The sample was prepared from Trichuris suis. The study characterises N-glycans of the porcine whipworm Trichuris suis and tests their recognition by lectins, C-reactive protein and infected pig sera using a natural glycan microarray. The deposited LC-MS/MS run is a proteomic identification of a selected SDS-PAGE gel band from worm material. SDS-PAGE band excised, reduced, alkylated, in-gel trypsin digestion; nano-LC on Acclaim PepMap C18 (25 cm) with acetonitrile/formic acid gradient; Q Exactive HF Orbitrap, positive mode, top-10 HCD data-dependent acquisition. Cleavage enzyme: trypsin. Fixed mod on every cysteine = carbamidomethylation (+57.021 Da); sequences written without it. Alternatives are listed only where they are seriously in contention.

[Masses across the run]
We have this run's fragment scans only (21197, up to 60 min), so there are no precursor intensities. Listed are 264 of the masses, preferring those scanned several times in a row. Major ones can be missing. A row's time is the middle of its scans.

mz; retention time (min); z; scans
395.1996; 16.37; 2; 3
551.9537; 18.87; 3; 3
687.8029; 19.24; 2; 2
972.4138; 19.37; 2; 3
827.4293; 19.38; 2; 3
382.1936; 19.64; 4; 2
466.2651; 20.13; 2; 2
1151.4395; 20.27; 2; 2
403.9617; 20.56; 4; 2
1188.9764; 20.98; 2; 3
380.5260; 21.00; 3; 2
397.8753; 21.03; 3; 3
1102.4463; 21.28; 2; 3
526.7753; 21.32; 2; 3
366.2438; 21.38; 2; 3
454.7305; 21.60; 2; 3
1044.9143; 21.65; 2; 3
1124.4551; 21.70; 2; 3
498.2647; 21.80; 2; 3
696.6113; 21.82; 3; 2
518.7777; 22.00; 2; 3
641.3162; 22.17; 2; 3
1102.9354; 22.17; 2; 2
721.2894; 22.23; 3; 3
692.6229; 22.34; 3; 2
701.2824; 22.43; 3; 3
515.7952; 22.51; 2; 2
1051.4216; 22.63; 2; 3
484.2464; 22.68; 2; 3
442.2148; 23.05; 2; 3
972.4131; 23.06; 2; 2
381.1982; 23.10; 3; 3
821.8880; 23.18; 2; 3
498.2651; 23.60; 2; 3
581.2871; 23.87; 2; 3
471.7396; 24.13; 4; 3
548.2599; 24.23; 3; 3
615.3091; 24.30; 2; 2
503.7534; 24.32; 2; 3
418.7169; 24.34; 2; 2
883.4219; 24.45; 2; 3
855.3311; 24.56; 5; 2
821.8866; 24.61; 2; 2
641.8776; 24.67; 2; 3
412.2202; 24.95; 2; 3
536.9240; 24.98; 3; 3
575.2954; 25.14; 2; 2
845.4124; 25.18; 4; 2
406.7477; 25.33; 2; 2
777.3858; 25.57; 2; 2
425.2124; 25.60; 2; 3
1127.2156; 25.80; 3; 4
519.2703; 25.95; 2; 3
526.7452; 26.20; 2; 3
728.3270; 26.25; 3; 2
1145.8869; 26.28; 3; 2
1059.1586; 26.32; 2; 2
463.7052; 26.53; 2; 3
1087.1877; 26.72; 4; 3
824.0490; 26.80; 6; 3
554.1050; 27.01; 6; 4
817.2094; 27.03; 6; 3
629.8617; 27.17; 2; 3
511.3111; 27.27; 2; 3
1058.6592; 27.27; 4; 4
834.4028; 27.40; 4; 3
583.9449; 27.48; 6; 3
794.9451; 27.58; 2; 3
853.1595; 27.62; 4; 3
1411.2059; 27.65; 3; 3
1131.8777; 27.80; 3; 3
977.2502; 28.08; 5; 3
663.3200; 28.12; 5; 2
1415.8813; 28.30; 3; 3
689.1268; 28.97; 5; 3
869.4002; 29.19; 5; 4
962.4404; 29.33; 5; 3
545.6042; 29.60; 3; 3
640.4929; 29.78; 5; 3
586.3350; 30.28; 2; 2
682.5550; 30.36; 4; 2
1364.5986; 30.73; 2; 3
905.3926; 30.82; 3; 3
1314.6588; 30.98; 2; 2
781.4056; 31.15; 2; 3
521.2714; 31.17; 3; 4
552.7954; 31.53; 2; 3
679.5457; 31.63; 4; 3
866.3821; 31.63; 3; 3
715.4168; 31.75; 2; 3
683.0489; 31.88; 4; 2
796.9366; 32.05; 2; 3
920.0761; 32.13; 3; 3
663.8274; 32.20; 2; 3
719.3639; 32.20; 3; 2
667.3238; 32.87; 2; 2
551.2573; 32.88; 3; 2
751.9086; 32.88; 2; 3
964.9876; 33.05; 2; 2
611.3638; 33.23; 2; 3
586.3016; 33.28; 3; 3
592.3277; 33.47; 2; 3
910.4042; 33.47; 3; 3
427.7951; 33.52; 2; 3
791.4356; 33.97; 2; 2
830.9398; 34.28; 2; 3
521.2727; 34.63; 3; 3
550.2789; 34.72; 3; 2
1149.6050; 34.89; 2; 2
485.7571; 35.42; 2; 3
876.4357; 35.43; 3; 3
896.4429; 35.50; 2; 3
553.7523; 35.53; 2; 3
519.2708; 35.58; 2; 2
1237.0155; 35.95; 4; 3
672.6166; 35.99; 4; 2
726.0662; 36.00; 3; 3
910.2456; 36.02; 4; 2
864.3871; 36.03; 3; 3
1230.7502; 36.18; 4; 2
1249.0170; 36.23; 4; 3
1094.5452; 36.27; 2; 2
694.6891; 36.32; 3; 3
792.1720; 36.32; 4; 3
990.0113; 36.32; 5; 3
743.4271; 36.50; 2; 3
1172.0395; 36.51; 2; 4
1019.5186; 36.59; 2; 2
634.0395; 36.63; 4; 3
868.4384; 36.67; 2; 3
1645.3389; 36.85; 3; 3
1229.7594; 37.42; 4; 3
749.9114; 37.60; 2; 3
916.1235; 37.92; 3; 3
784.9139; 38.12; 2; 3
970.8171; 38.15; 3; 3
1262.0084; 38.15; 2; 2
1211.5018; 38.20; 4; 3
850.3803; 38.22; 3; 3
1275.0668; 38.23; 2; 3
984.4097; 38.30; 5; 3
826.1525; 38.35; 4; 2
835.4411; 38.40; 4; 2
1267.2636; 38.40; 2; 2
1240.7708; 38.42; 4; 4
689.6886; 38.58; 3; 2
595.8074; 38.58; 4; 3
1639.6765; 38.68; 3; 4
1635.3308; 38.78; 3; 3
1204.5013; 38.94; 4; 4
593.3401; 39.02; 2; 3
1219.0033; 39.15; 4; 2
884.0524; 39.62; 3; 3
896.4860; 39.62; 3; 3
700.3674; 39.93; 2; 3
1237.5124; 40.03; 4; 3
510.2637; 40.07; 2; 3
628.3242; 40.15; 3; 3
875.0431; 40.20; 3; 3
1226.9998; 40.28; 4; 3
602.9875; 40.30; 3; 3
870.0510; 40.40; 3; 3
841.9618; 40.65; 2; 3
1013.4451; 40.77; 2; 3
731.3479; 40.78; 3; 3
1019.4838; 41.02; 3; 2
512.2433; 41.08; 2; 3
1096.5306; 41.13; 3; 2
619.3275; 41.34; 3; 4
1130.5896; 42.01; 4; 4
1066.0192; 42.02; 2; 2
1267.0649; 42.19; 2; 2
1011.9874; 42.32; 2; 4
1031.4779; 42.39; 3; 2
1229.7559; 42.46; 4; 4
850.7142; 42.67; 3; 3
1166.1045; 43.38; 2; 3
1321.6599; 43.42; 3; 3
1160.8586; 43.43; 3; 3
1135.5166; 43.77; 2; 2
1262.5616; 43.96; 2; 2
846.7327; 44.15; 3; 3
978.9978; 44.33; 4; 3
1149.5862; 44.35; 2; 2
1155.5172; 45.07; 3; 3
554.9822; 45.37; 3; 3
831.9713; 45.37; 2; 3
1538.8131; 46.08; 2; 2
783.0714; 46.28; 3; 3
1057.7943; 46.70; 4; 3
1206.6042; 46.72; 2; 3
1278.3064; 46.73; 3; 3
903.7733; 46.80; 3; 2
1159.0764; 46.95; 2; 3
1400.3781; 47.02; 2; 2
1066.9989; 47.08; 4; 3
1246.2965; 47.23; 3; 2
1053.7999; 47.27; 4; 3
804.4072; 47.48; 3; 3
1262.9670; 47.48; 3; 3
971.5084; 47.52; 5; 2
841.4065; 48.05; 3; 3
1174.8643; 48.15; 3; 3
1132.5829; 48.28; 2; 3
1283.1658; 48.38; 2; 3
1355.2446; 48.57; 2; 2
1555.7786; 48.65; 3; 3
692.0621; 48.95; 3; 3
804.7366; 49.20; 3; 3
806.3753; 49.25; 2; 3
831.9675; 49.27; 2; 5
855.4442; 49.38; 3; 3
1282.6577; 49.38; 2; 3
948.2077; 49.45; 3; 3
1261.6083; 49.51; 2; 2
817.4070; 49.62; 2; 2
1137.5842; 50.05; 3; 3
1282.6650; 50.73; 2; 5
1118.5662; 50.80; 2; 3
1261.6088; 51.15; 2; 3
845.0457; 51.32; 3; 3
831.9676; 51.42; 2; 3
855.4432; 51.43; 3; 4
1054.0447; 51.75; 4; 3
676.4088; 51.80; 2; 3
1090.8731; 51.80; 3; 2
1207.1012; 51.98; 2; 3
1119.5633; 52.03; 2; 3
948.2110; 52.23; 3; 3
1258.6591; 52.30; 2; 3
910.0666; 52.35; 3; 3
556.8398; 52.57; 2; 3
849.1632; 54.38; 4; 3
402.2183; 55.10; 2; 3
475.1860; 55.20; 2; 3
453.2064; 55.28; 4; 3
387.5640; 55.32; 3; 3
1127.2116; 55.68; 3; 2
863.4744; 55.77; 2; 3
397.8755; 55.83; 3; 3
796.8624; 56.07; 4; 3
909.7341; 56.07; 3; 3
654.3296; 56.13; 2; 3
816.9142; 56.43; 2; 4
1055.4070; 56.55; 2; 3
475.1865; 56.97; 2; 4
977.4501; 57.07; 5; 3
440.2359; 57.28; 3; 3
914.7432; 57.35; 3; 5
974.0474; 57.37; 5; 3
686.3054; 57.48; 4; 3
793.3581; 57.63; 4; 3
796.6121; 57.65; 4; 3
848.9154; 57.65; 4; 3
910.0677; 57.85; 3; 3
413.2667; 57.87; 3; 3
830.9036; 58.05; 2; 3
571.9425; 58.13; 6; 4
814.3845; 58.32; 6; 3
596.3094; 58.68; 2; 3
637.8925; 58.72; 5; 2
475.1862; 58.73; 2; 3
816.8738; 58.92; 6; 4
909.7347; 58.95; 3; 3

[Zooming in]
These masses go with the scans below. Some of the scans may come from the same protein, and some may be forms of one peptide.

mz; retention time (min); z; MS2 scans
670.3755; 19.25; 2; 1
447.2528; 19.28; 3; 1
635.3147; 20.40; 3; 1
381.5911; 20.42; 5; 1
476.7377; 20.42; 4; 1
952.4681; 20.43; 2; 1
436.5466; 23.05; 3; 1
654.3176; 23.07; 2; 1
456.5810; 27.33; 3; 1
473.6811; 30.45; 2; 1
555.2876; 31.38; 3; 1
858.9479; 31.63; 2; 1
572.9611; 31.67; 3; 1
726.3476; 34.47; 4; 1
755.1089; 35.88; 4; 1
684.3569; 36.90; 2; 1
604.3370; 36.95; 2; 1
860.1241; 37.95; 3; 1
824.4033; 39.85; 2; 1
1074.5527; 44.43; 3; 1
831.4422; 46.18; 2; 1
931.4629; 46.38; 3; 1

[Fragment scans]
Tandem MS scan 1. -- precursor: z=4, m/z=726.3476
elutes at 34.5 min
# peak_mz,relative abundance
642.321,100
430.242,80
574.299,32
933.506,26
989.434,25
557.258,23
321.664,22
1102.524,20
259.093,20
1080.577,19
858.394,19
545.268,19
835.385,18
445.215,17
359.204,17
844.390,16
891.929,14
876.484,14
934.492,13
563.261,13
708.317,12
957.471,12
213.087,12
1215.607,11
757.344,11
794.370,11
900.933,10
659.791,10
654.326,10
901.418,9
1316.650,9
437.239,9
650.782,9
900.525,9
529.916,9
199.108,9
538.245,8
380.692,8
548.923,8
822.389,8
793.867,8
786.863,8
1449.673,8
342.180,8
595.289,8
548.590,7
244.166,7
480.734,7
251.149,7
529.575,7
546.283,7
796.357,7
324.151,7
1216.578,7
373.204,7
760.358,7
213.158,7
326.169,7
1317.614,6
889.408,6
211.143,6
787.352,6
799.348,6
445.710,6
Matches:
- PPEIHWEADSSSLHTLIMTDPDAPSR, 0.99
Fragment ions: 213.087: internal DP, 251.149: internal IH, 321.664: y(6)(2+), 324.151: b(3), 342.180: y(3)-NH3, 359.204: y(3), 380.692: b(6)(2+), 430.242: y(4), 437.239: b(4), 445.215: b(7)(2+), 480.734: b(8)(2+), 529.575: b(14)(3+), 538.245: b(9)(2+), 545.268: y(5), 563.261: b(15)(3+), 574.299: b(5), 642.321: y(6), 659.791: b(12)-H2O(2+), 757.344: y(7), 793.867: b(14)(2+), 794.370: b(14)(2+) iso1, 835.385: b(15)-H2O(2+), 844.390: b(15)(2+), 858.394: y(8), 889.408: b(7), 891.929: b(16)-H2O(2+), 900.933: b(16)(2+), 957.471: b(17)(2+), 989.434: y(9), 1102.524: y(10), 1215.607: y(11), 1316.650: y(12), 1449.673: b(13)

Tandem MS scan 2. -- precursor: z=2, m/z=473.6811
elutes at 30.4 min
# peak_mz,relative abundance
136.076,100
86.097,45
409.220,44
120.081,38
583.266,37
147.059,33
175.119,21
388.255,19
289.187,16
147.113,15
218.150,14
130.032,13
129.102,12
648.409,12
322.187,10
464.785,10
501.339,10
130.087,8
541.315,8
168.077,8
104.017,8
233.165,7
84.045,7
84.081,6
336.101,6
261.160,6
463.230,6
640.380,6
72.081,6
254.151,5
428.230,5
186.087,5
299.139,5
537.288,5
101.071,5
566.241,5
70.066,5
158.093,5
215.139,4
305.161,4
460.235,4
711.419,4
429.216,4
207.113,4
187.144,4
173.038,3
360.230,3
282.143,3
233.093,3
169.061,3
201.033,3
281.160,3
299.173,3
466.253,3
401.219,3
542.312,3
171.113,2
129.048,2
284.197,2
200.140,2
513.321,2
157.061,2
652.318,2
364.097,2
Matches: no confident match

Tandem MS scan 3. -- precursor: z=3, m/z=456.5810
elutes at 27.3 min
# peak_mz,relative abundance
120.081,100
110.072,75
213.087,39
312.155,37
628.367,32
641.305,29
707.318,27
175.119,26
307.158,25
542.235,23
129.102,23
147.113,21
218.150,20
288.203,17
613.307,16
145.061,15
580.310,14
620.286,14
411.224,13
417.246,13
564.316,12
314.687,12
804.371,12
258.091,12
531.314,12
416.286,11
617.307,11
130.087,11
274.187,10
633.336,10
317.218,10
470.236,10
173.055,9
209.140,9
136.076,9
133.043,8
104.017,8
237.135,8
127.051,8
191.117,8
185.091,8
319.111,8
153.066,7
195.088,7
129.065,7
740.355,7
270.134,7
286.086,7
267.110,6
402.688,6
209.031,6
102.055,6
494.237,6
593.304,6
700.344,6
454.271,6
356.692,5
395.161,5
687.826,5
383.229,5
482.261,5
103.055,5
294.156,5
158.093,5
Matches:
- FAEHGVVPDVVAK, 0.99
Fragment ions: 102.055: immonium E, 110.072: immonium H, 120.081: immonium F, 129.102: y(1)-H2O, 130.087: y(1)-NH3, 147.113: y(1), 185.091: internal PD-CO, 191.117: a(2), 195.088: internal HG, 213.087: internal PD, 218.150: y(2), 267.110: internal EH, 294.156: internal HGV, 312.155: internal VPD, 314.687: y(6)(2+), 317.218: y(3), 411.224: internal VVPD, 416.286: y(4), 482.261: internal PDVVA, 531.314: y(5), 542.235: b(5), 613.307: a(6), 628.367: y(6), 641.305: b(6)

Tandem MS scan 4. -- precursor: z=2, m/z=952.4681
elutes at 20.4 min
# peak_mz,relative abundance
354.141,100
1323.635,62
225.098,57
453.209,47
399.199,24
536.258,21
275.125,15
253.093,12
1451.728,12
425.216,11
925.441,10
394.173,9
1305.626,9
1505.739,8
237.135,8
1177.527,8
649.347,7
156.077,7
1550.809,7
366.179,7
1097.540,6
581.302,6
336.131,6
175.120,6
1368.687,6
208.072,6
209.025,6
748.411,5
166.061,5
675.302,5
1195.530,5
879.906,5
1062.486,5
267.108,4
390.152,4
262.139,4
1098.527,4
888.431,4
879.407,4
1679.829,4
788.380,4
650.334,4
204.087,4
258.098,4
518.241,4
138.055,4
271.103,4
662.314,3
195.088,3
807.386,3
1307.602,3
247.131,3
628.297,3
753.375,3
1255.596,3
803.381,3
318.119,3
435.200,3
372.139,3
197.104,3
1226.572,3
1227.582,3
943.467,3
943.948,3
Matches:
- SHEVKPEGYEVIHHDK, 0.99
Fragment ions: 197.104: a(2), 225.098: b(2), 247.131: internal HH-CO, 253.093: internal HD, 262.139: y(2), 267.108: internal HE, 275.125: internal HH, 336.131: b(3)-H2O, 354.141: b(3), 366.179: internal HEV, 390.152: internal HHD, 399.199: y(3), 425.216: a(4), 435.200: b(4)-H2O, 453.209: b(4), 518.241: y(4)-H2O, 536.258: y(4), 581.302: b(5), 628.297: b(11)(2+), 649.347: y(5), 662.314: y(11)(2+), 675.302: internal PEGYEV, 748.411: y(6), 753.375: b(13)(2+), 807.386: b(7), 879.407: b(15)(2+), 879.906: b(15)(2+) iso1, 943.467: precursor-H2O(2+), 943.948: precursor-NH3(2+), 1097.540: y(9), 1226.572: y(10), 1227.582: y(10) iso1, 1255.596: b(11), 1305.626: y(11)-H2O, 1323.635: y(11), 1368.687: b(12), 1451.728: y(12), 1505.739: b(13), 1550.809: y(13), 1679.829: y(14)

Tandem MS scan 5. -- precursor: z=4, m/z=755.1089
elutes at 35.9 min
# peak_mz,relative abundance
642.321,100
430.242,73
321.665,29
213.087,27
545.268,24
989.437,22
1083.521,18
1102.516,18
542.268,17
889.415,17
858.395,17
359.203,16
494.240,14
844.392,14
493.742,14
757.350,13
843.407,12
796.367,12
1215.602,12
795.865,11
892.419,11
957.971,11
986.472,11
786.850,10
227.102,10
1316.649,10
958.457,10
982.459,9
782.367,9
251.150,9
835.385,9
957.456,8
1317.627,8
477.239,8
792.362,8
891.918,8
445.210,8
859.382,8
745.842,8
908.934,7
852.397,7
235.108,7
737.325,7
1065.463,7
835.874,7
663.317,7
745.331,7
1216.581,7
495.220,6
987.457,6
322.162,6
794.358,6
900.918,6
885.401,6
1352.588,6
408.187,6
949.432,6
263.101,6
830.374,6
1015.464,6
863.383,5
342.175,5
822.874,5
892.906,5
Compared with scan 1, this peptide measures about 115.05 Da heavier. Recurring here: scan 1's y(6), y(6)(2+), y(7), y(8), y(9), y(10), y(11) and y(12). Shifted by that mass, divided by the ion's charge: that scan's b(16)(2+) to 958.457 (b(17)(2+) here).
Matches:
- DPPEIHWEADSSSLHTLIMTDPDAPSR, 0.90
Fragment ions: 213.087: b(2), 227.102: internal PE, 251.150: internal IH, 321.665: y(6)(2+), 342.175: y(3)-NH3, 359.203: y(3), 430.242: y(4), 495.220: y(9)(2+), 545.268: y(5), 642.321: y(6), 757.350: y(7), 858.395: y(8), 863.383: b(23)(3+), 892.906: b(16)-H2O(2+), 949.432: b(17)-H2O(2+), 958.457: b(17)(2+), 989.437: y(9), 1102.516: y(10), 1215.602: y(11), 1316.649: y(12)

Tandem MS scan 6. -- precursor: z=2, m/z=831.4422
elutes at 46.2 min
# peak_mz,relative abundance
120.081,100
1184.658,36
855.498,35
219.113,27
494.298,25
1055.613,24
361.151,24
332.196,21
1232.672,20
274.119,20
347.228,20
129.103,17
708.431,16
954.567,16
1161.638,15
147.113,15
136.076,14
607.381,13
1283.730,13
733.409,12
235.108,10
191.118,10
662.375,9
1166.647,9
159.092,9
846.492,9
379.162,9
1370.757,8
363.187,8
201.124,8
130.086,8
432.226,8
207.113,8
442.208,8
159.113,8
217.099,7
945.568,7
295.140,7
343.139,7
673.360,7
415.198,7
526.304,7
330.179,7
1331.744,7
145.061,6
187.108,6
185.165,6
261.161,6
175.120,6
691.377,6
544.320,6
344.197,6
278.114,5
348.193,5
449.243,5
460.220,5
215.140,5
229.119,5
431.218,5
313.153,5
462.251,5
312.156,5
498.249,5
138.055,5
Matches:
- GSFSVETVFTLFSLK, 0.99
Fragment ions: 120.081: immonium F, 129.103: y(1)-H2O, 130.086: y(1)-NH3, 145.061: b(2), 147.113: y(1), 159.113: internal SV-CO, 187.108: internal SV, 201.124: internal TV, 207.113: internal SF-CO, 215.140: internal TL, 217.099: internal SF-H2O, 229.119: internal VE, 235.108: internal SF, 261.161: internal LF, 274.119: b(3)-H2O, 330.179: internal TVF-H2O, 347.228: y(3), 348.193: internal TVF, 361.151: b(4)-H2O, 379.162: b(4), 449.243: internal TVFT, 460.220: b(5)-H2O, 494.298: y(4), 607.381: y(5), 708.431: y(6), 855.498: y(7), 954.567: y(8), 1055.613: y(9), 1166.647: y(10)-H2O, 1184.658: y(10), 1283.730: y(11), 1370.757: y(12)
Apparently also in the isolation window: AFLVASEVLASLVSEK, 2+, precursor 831.97. Ions: 219.113: b(2), 332.196: b(3), 363.187: y(3), 662.375: y(6), 733.409: y(7), 846.492: y(8), 945.568: y(9), 1161.638: y(11), 1232.672: y(12), 1331.744: y(13)

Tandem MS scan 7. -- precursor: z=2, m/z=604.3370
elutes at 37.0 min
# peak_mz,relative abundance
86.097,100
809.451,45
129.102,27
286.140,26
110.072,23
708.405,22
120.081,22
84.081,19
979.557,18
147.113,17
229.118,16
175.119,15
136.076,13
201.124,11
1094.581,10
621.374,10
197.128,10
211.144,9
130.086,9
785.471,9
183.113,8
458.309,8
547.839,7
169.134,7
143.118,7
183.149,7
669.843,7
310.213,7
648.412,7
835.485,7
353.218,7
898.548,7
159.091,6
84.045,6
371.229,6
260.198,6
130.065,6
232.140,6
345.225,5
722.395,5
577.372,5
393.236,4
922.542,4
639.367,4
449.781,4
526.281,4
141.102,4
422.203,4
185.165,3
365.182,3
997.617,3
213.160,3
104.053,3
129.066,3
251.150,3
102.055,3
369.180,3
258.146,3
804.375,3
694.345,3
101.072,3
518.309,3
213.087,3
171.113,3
Matches:
- LDGLTSYLLGR, 0.99
Fragment ions: 86.097: immonium L/I, 136.076: immonium Y, 143.118: internal GL-CO, 171.113: internal GL, 175.119: y(1), 201.124: a(2), 229.118: b(2), 232.140: y(2), 258.146: a(3), 286.140: b(3), 345.225: y(3), 458.309: y(4), 621.374: y(5), 708.405: y(6), 809.451: y(7), 922.542: y(8), 979.557: y(9), 1094.581: y(10)

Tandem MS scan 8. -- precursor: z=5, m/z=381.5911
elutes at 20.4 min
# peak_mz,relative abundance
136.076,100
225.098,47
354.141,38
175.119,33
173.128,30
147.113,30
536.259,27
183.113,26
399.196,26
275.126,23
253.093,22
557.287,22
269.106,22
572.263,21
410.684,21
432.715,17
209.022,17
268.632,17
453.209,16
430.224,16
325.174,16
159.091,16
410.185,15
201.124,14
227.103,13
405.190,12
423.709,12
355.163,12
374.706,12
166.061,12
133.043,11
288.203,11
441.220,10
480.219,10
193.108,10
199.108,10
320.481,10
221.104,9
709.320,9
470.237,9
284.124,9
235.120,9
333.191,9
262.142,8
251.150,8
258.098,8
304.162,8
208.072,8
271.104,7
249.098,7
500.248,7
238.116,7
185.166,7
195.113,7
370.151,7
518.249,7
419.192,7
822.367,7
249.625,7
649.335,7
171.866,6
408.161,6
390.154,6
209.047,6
Same neutral mass as scan 4, in a different charge state and at about the same time. Shared peaks include scan 4's b(2), b(3), b(4), y(2), y(3), y(4) and y(5).
Matches:
- SHEVKPEGYEVIHHDK, 0.99
Fragment ions: 136.076: immonium Y, 147.113: y(1), 199.108: internal PE-CO, 225.098: b(2), 227.103: internal PE, 251.150: internal IH, 253.093: internal HD, 262.142: y(2), 268.632: y(4)(2+), 275.126: internal HH, 284.124: internal PEG, 325.174: y(5)(2+), 354.141: b(3), 374.706: y(6)(2+), 390.154: internal HHD, 399.196: y(3), 423.709: b(8)-H2O(2+), 430.224: y(7)-H2O(2+), 432.715: b(8)(2+), 453.209: b(4), 518.249: y(4)-H2O, 536.259: y(4), 649.335: y(5)

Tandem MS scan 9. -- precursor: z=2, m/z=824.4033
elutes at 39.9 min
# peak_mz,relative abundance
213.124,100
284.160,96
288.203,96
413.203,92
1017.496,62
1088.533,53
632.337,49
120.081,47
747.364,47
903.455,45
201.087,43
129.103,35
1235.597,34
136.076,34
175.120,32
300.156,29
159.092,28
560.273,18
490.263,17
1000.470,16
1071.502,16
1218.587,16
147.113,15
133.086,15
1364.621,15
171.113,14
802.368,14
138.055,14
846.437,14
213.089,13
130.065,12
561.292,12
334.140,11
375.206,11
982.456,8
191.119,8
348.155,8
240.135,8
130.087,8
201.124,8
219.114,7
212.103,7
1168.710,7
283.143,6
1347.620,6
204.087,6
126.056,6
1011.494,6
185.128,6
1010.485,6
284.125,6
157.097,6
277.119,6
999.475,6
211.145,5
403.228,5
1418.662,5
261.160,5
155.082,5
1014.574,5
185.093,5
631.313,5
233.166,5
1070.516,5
Matches:
- [Acetyl]-AVAEFANGVDAASDLR, 0.99
Fragment ions: 120.081: immonium F, 129.103: internal GV-CO, 157.097: internal GV, 171.113: internal VA, 175.120: y(1), 185.128: a(2), 191.119: internal FA-CO, 201.087: internal AE, 213.124: b(2), 219.114: internal FA, 277.119: internal EF, 284.160: b(3), 288.203: y(2), 300.156: internal VAE, 348.155: internal AEF, 403.228: y(3), 413.203: b(4), 490.263: y(4), 560.273: b(5), 631.313: b(6), 632.337: y(6), 747.364: y(7), 802.368: b(8), 846.437: y(8), 903.455: y(9), 1000.470: y(10)-NH3, 1017.496: y(10), 1070.516: y(11)-H2O, 1071.502: y(11)-NH3, 1088.533: y(11), 1218.587: y(12)-NH3, 1235.597: y(12), 1347.620: y(13)-NH3, 1418.662: y(14)-NH3

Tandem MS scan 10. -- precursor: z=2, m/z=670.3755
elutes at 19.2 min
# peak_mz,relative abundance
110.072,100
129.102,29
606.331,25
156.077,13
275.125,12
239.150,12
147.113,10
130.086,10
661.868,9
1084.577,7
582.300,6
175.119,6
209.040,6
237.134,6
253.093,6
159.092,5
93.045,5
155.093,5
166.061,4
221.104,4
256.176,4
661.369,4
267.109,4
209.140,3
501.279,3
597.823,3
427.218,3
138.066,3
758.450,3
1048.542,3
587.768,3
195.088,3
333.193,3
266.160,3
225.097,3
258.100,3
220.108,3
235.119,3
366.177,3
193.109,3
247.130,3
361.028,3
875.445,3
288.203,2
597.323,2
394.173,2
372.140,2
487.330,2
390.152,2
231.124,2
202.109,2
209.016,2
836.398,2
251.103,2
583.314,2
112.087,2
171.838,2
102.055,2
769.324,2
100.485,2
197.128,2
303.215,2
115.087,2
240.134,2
Matches:
- VRPNDRDVIQK, 0.55
Fragment ions: 112.087: immonium R-NH3, 129.102: y(1)-H2O, 130.086: y(1)-NH3, 147.113: y(1), 239.150: b(2)-NH3, 256.176: b(2), 427.218: b(7)(2+), 487.330: y(4), 582.300: b(5), 597.323: b(10)(2+), 597.823: b(10)(2+) iso1, 661.369: precursor-H2O(2+), 661.868: precursor-NH3(2+), 758.450: y(6), 836.398: b(7)-NH3, 1084.577: y(9)

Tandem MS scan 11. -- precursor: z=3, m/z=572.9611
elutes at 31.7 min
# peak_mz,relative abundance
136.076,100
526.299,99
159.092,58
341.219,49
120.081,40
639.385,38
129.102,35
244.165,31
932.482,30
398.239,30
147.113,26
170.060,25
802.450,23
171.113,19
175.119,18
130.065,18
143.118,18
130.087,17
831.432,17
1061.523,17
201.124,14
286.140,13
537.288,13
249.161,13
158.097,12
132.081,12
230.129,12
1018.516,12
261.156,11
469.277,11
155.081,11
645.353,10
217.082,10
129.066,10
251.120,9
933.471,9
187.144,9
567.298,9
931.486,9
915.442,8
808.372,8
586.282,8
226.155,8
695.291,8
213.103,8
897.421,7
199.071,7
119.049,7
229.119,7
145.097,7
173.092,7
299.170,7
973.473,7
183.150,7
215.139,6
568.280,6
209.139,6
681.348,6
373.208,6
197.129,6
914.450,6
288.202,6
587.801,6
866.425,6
Matches:
- VAQGETLSEYIGAGPPK, 0.90
Fragment ions: 129.066: internal GA, 129.102: y(1)-H2O, 130.087: y(1)-NH3, 136.076: immonium Y, 143.118: a(2), 147.113: y(1), 155.081: internal GP, 171.113: b(2), 187.144: internal TL-CO, 197.129: internal TL-H2O, 199.071: internal SE-H2O, 201.124: internal LS, 215.139: internal TL, 217.082: internal SE, 226.155: y(2)-H2O, 244.165: y(2), 299.170: b(3), 341.219: y(3), 398.239: y(4), 469.277: y(5), 526.299: y(6), 568.280: b(6)-H2O, 586.282: b(6), 639.385: y(7), 681.348: y(13)(2+), 802.450: y(8), 897.421: b(9)-H2O, 914.450: y(9)-NH3, 915.442: b(9), 931.486: y(9), 1018.516: y(10)

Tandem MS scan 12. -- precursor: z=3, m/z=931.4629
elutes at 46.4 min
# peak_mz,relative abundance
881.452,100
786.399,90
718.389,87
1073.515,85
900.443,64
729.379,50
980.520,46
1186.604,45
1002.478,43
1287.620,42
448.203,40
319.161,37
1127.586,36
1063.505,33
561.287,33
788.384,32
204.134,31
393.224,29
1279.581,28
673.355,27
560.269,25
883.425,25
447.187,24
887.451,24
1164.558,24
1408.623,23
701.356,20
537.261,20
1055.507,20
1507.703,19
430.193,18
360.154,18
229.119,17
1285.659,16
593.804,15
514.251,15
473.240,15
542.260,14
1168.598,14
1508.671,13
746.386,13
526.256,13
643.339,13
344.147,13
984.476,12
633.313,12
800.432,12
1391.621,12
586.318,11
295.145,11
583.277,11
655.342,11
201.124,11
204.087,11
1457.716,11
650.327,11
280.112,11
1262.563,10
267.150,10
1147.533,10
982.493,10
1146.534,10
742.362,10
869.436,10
Matches:
- SPFDLIDVDALVVEDTYNGPALEDGK, 0.90
Fragment ions: 201.124: internal DL-CO, 204.134: y(2), 229.119: internal DL, 319.161: y(3), 344.147: internal VED, 360.154: internal PFD, 430.193: y(4)-H2O, 447.187: b(4), 448.203: y(4), 473.240: internal PFDL, 542.260: b(5)-H2O, 560.269: b(5), 561.287: y(5), 583.277: internal PALEDG, 655.342: b(6)-H2O, 673.355: b(6), 729.379: y(7), 786.399: y(8), 788.384: b(7), 869.436: b(8)-H2O, 887.451: b(8), 900.443: y(9), 984.476: b(9)-H2O, 1002.478: b(9), 1055.507: b(10)-H2O, 1063.505: y(10), 1073.515: b(10), 1146.534: y(11)-H2O, 1147.533: y(11)-NH3, 1164.558: y(11), 1168.598: b(11)-H2O, 1186.604: b(11), 1262.563: y(12)-NH3, 1279.581: y(12), 1285.659: b(12), 1408.623: y(13), 1507.703: y(14)

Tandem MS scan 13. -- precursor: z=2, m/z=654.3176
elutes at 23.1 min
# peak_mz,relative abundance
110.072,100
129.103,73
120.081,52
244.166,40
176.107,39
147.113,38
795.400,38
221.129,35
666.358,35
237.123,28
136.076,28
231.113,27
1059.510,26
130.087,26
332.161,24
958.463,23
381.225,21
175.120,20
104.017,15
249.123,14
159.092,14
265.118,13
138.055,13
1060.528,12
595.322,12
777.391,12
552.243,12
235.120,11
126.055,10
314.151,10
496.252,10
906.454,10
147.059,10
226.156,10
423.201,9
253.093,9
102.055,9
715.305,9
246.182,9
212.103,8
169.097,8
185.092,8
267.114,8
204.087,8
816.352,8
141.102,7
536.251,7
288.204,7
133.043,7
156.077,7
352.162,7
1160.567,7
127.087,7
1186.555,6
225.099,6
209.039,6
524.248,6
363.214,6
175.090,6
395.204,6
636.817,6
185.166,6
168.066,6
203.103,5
Matches:
- FTTYEAVDHPK, 0.99
Fragment ions: 102.055: immonium E, 110.072: immonium H, 120.081: immonium F, 129.103: y(1)-H2O, 130.087: y(1)-NH3, 136.076: immonium Y, 147.113: y(1), 185.092: internal TT-H2O, 203.103: internal TT, 221.129: a(2), 225.099: internal DH-CO, 226.156: y(2)-H2O, 231.113: b(2)-H2O, 235.120: internal HP, 237.123: internal TY-CO, 244.166: y(2), 249.123: b(2), 253.093: internal DH, 265.118: internal TY, 332.161: b(3)-H2O, 352.162: internal VDH, 363.214: y(3)-H2O, 381.225: y(3), 423.201: internal AVDH, 496.252: y(4), 595.322: y(5), 666.358: y(6), 777.391: y(7)-H2O, 795.400: y(7), 958.463: y(8), 1059.510: y(9), 1160.567: y(10)

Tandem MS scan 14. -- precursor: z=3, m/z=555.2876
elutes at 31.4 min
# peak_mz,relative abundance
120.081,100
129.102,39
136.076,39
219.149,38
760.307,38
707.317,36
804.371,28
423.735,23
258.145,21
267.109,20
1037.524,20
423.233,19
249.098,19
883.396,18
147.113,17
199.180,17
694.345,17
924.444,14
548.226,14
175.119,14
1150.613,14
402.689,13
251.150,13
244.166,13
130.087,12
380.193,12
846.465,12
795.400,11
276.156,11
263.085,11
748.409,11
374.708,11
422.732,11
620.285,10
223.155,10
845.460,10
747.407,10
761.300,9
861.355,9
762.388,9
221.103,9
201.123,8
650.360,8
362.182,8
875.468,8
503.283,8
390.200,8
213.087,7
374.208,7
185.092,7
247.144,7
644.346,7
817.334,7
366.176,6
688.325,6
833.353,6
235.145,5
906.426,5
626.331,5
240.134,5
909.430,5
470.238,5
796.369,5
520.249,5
Matches:
- FVEHLLETFRDEK as its M+1 isotope, 0.99
Fragment ions: 120.081: immonium F, 129.102: y(1)-H2O, 130.087: y(1)-NH3, 147.113: y(1), 219.149: a(2), 247.144: b(2), 258.145: y(2)-H2O, 276.156: y(2), 362.182: internal EHL-H2O, 366.176: internal VEH, 380.193: internal EHL, 520.249: internal TFRD, 626.331: b(5), 795.400: y(6), 906.426: y(7)-H2O, 924.444: y(7), 1037.524: y(8), 1150.613: y(9)

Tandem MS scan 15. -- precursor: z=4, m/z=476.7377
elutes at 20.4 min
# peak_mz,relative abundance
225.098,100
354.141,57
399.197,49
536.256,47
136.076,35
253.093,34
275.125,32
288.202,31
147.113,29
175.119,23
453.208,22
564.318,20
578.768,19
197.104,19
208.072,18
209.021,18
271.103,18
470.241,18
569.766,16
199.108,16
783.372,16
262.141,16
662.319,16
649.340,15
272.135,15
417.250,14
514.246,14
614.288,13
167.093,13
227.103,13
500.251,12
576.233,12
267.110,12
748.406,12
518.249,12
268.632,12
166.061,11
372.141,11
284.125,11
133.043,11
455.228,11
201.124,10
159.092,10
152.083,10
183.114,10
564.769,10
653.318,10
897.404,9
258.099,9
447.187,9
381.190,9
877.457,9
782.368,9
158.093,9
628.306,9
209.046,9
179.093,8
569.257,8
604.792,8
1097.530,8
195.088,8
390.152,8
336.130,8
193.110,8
Same neutral mass as scan 4, in a different charge state and at about the same time. Shared peaks include scan 4's b(11)(2+), y(2), y(3), y(4), y(5), y(6), y(9) and y(11)(2+).
Matches:
- SHEVKPEGYEVIHHDK, 0.99
Fragment ions: 136.076: immonium Y, 147.113: y(1), 197.104: a(2), 199.108: internal PE-CO, 225.098: b(2), 227.103: internal PE, 253.093: internal HD, 262.141: y(2), 267.110: internal HE, 268.632: y(4)(2+), 275.125: internal HH, 284.125: internal PEG, 336.130: b(3)-H2O, 354.141: b(3), 381.190: y(3)-H2O, 390.152: internal HHD, 399.197: y(3), 447.187: internal PEGY, 453.208: b(4), 514.246: b(9)(2+), 518.249: y(4)-H2O, 536.256: y(4), 569.766: b(10)-H2O(2+), 576.233: internal PEGYE, 578.768: b(10)(2+), 604.792: y(10)-H2O(2+), 628.306: b(11)(2+), 649.340: y(5), 653.318: y(11)-H2O(2+), 662.319: y(11)(2+), 748.406: y(6), 877.457: y(7), 1097.530: y(9)

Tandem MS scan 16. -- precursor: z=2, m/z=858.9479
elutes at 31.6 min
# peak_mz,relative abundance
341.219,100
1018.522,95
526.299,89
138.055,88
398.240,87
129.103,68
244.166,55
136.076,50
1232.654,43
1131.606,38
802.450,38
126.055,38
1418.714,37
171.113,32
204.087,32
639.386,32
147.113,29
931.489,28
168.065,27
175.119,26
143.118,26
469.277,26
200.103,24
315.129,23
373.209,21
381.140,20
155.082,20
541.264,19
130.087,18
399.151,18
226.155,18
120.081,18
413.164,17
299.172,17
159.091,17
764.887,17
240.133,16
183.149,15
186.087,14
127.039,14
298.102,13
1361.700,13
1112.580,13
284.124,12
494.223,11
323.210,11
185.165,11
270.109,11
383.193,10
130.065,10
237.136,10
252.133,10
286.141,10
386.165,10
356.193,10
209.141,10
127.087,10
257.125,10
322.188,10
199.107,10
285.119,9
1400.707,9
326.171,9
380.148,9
Same neutral mass as scan 11, in a different charge state and at about the same time. Recurring here: scan 11's y(3), y(4), y(5), y(6), y(7), y(8), y(9) and y(10).
Matches:
- VAQGETLSEYIGAGPPK, 0.99
Fragment ions: 127.087: internal GP-CO, 129.103: y(1)-H2O, 130.087: y(1)-NH3, 136.076: immonium Y, 143.118: a(2), 147.113: y(1), 155.082: internal GP, 171.113: b(2), 186.087: internal QG, 200.103: internal AQ, 226.155: y(2)-H2O, 244.166: y(2), 252.133: internal GPP, 257.125: internal AQG, 299.172: b(3), 315.129: internal QGE, 323.210: y(3)-H2O, 341.219: y(3), 356.193: b(4), 380.148: internal SEY, 386.165: internal AQGE, 398.240: y(4), 469.277: y(5), 526.299: y(6), 639.386: y(7), 764.887: y(15)-H2O(2+), 802.450: y(8), 931.489: y(9), 1018.522: y(10), 1131.606: y(11), 1232.654: y(12), 1361.700: y(13), 1400.707: y(14)-H2O, 1418.714: y(14)

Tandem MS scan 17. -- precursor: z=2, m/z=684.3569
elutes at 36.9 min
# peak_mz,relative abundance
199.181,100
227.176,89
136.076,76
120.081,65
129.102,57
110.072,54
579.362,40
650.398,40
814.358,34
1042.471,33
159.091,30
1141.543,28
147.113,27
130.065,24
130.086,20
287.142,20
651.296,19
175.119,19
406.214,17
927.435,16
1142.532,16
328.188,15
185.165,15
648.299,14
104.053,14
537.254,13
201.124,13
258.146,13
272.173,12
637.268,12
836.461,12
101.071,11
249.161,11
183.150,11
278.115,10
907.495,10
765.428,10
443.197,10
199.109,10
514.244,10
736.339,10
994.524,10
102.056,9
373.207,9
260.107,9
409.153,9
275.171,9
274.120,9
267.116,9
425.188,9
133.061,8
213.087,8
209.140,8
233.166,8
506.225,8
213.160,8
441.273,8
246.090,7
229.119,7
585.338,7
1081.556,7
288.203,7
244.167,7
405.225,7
Matches:
- ILVDIYNMMQK, 0.99
Fragment ions: 101.071: immonium Q, 104.053: immonium M, 129.102: y(1)-H2O, 130.086: y(1)-NH3, 136.076: immonium Y, 147.113: y(1), 185.165: internal LV-CO, 199.181: a(2), 201.124: internal DI-CO, 213.160: internal LV, 227.176: b(2), 229.119: internal DI, 246.090: internal NM, 258.146: y(2)-NH3, 260.107: internal MQ, 275.171: y(2), 278.115: internal YN, 328.188: internal LVD, 406.214: y(3), 409.153: internal YNM, 441.273: b(4), 506.225: internal DIYN, 537.254: y(4), 651.296: y(5), 814.358: y(6), 927.435: y(7), 1042.471: y(8), 1141.543: y(9)

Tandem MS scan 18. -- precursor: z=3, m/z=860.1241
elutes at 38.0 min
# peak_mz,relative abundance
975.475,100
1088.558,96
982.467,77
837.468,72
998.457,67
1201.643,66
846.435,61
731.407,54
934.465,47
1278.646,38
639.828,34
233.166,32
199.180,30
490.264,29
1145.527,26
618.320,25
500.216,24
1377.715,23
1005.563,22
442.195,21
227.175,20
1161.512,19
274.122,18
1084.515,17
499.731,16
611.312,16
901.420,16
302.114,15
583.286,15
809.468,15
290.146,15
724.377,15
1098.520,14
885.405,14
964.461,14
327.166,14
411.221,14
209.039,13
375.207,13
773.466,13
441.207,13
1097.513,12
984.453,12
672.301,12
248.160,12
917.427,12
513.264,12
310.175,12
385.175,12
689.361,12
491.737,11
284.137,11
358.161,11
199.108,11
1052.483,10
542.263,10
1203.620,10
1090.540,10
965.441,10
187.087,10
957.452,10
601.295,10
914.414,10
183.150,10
Matches:
- ILVM[Oxidation]HGGLPATDGVLLEDIQSIDR, 0.99
Fragment ions: 199.180: a(2), 227.175: b(2), 290.146: y(2), 358.161: internal LED, 442.195: internal PATDG, 490.264: y(4), 601.295: y(5)-NH3, 611.312: b(12)(2+), 618.320: y(5), 639.828: b(13)(2+), 689.361: b(14)(2+), 724.377: b(7), 731.407: y(6), 773.466: b(8)-CH4SO, 809.468: a(8), 837.468: b(8), 846.435: y(7), 957.452: y(8)-H2O, 975.475: y(8), 1005.563: b(10), 1088.558: y(9), 1201.643: y(10), 1203.620: b(12)-H2O, 1278.646: b(13), 1377.715: b(14)

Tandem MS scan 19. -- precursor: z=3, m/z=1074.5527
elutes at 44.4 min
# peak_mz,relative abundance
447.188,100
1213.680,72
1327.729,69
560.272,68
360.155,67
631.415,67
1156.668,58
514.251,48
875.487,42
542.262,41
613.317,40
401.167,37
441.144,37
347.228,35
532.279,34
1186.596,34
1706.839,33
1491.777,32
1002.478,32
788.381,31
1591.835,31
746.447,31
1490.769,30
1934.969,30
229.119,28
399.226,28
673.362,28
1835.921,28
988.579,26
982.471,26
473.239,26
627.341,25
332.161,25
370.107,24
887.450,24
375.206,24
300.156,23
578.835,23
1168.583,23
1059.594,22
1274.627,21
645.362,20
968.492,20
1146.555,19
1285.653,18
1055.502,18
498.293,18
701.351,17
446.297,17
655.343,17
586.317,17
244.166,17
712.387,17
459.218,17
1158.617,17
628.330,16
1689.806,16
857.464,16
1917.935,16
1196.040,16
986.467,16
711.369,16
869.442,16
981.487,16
Matches:
- SPFDLIDVDALVVEDTYNGPALEDGKVTVK as its M+2 isotope, 0.99
Fragment ions: 229.119: internal DL, 300.156: internal DAL, 332.161: b(3), 347.228: y(3), 360.155: internal PFD, 399.226: internal VDAL, 401.167: internal DVDA, 446.297: y(4), 447.188: b(4), 473.239: internal PFDL, 532.279: a(5), 542.262: b(5)-H2O, 560.272: b(5), 578.835: y(11)(2+), 631.415: y(6), 645.362: a(6), 655.343: b(6)-H2O, 673.362: b(6), 701.351: internal PFDLID, 746.447: y(7), 788.381: b(7), 857.464: y(8)-H2O, 869.442: b(8)-H2O, 875.487: y(8), 887.450: b(8), 988.579: y(9), 1002.478: b(9), 1055.502: b(10)-H2O, 1059.594: y(10), 1156.668: y(11), 1168.583: b(11)-H2O, 1186.596: b(11), 1213.680: y(12), 1285.653: b(12), 1327.729: y(13), 1490.769: y(14), 1491.777: y(14) iso1, 1591.835: y(15), 1689.806: y(16)-NH3, 1706.839: y(16), 1835.921: y(17), 1917.935: y(18)-NH3, 1934.969: y(18)

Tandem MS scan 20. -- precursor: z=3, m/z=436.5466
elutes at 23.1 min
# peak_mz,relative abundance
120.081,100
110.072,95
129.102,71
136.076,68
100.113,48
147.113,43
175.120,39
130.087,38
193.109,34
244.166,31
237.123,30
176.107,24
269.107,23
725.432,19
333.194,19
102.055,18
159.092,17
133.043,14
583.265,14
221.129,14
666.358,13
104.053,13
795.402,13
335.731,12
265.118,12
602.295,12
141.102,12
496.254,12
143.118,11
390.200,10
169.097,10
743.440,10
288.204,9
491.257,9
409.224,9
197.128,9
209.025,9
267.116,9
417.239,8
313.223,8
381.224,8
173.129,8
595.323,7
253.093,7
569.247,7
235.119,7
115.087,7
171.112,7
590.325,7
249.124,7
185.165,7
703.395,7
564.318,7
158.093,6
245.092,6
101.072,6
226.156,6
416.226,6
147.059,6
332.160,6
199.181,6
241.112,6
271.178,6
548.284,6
The same neutral mass as scan 13, in a different charge state and at about the same time. The peaks in common include scan 13's b(2), y(1), y(2), y(3), y(4), y(5), y(6) and y(7).
Matches:
- FTTYEAVDHPK, 0.99
Fragment ions: 102.055: immonium E, 110.072: immonium H, 120.081: immonium F, 129.102: y(1)-H2O, 130.087: y(1)-NH3, 136.076: immonium Y, 143.118: internal AV-CO, 147.113: y(1), 171.112: internal AV, 221.129: a(2), 226.156: y(2)-H2O, 235.119: internal HP, 237.123: internal TY-CO, 244.166: y(2), 249.124: b(2), 253.093: internal DH, 265.118: internal TY, 332.160: b(3)-H2O, 381.224: y(3), 496.254: y(4), 595.323: y(5), 666.358: y(6), 795.402: y(7)

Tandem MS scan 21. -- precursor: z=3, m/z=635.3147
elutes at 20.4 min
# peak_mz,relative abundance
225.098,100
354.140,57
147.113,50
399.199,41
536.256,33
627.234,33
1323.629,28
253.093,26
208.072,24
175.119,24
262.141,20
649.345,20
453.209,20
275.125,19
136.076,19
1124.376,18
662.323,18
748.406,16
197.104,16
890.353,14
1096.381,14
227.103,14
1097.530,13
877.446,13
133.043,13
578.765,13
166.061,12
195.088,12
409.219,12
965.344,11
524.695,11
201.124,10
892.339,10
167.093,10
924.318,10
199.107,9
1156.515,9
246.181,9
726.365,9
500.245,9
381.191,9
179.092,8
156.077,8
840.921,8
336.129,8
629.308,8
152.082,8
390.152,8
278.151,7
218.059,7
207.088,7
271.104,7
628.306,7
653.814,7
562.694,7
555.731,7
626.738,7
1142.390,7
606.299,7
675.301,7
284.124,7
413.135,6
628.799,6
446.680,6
The same neutral mass as scan 15, at another charge and at about the same time. Shared peaks include that scan's y(2), y(3), y(4), y(5), y(6), y(7), y(9) and y(11)(2+).
Matches:
- SHEVKPEGYEVIHHDK, 0.99
Fragment ions: 136.076: immonium Y, 147.113: y(1), 197.104: a(2), 199.107: internal PE-CO, 207.088: b(2)-H2O, 225.098: b(2), 227.103: internal PE, 253.093: internal HD, 262.141: y(2), 275.125: internal HH, 284.124: internal PEG, 336.129: b(3)-H2O, 354.140: b(3), 381.191: y(3)-H2O, 390.152: internal HHD, 399.199: y(3), 453.209: b(4), 536.256: y(4), 578.765: b(10)(2+), 606.299: y(15)(3+), 628.306: b(11)(2+), 629.308: precursor-H2O(3+), 649.345: y(5), 653.814: y(11)-NH3(2+), 662.323: y(11)(2+), 675.301: internal PEGYEV, 726.365: y(12)(2+), 748.406: y(6), 877.446: y(7), 1097.530: y(9), 1156.515: b(10), 1323.629: y(11)

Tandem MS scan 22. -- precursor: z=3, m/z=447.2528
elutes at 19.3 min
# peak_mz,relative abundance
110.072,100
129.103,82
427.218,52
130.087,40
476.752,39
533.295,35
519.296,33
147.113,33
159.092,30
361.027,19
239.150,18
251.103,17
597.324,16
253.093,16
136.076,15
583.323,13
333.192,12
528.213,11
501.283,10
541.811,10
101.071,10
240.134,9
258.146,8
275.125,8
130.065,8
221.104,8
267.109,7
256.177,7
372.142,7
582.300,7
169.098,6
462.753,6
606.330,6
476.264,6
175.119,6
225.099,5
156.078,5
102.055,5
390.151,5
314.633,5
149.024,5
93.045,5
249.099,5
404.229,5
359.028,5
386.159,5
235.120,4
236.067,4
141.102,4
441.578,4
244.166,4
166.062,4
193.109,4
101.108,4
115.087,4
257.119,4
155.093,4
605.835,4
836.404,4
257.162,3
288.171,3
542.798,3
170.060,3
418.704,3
Matches:
- VRPNDRDVIQK, 0.95
Fragment ions: 101.071: immonium Q, 101.108: immonium K, 129.103: y(1)-H2O, 130.087: y(1)-NH3, 147.113: y(1), 239.150: b(2)-NH3, 244.166: y(4)(2+), 256.177: b(2), 257.162: y(2)-H2O, 258.146: y(2)-NH3, 418.704: b(7)-NH3(2+), 427.218: b(7)(2+), 441.578: precursor-NH3(3+), 476.752: b(8)(2+), 533.295: b(9)(2+), 582.300: b(5), 597.324: b(10)(2+), 836.404: b(7)-NH3

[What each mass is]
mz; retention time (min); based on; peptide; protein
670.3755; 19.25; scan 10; VRPNDRDVIQK (uncertain); protein-serine/threonine phosphatase (A0A085MYE7), if the peptide is right
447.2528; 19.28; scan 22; VRPNDRDVIQK; protein-serine/threonine phosphatase (A0A085MYE7)
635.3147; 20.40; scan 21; SHEVKPEGYEVIHHDK; protein-serine/threonine phosphatase (A0A085MYE7)
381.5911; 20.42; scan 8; SHEVKPEGYEVIHHDK; protein-serine/threonine phosphatase (A0A085MYE7)
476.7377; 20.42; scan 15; SHEVKPEGYEVIHHDK; protein-serine/threonine phosphatase (A0A085MYE7)
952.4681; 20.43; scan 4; SHEVKPEGYEVIHHDK; protein-serine/threonine phosphatase (A0A085MYE7)
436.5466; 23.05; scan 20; FTTYEAVDHPK; protein-serine/threonine phosphatase (A0A085MYE7)
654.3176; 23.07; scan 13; FTTYEAVDHPK; protein-serine/threonine phosphatase (A0A085MYE7)
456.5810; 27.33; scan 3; FAEHGVVPDVVAK; RNA-directed DNA polymerase (A0A085MMJ5)
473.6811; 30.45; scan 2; no label; -
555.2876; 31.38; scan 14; FVEHLLETFRDEK as its M+1 isotope; protein-serine/threonine phosphatase (A0A085MYE7)
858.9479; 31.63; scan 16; VAQGETLSEYIGAGPPK; RNA-directed DNA polymerase (A0A085MMJ5)
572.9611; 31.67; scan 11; VAQGETLSEYIGAGPPK; RNA-directed DNA polymerase (A0A085MMJ5)
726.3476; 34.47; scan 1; PPEIHWEADSSSLHTLIMTDPDAPSR; RNA-directed DNA polymerase (A0A085MMJ5)
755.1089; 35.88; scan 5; DPPEIHWEADSSSLHTLIMTDPDAPSR; RNA-directed DNA polymerase (A0A085MMJ5)
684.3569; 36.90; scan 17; ILVDIYNMMQK; protein-serine/threonine phosphatase (A0A085MYE7)
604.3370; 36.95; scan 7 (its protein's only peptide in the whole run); LDGLTSYLLGR; Type I phosphodiesterase / nucleotide pyrophosphatase (A0A085MES9) (rests on one peptide)
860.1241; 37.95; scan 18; ILVM[Oxidation]HGGLPATDGVLLEDIQSIDR; protein-serine/threonine phosphatase (A0A085MYE7)
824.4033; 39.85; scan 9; [Acetyl]-AVAEFANGVDAASDLR; protein-serine/threonine phosphatase (A0A085MYE7)
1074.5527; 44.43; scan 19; SPFDLIDVDALVVEDTYNGPALEDGKVTVK as its M+2 isotope; protein-serine/threonine phosphatase (A0A085MYE7)
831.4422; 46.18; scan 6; GSFSVETVFTLFSLK; protein-serine/threonine phosphatase (A0A085MYE7)
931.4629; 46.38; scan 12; SPFDLIDVDALVVEDTYNGPALEDGK; protein-serine/threonine phosphatase (A0A085MYE7)

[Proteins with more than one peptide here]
- Scans 1, 3, 5, 11 and 16: 4 peptides of RNA-directed DNA polymerase (M513_00667, A0A085MMJ5). These scans cover residues 1342-1354, 1383-1409 and 1430-1446 of its 1520 residues.
- Scans 4, 6, 8, 9, 12, 13, 14, 15, 17, 18, 19, 20, 21 and 22: 10 peptides of protein-serine/threonine phosphatase (M513_10499, A0A085MYE7). These scans cover residues 2-17, 110-120, 145-187, 197-207, 261-275, 333-356, 411-426 and 458-468 of its 484 residues. Scan 10 may belong here too.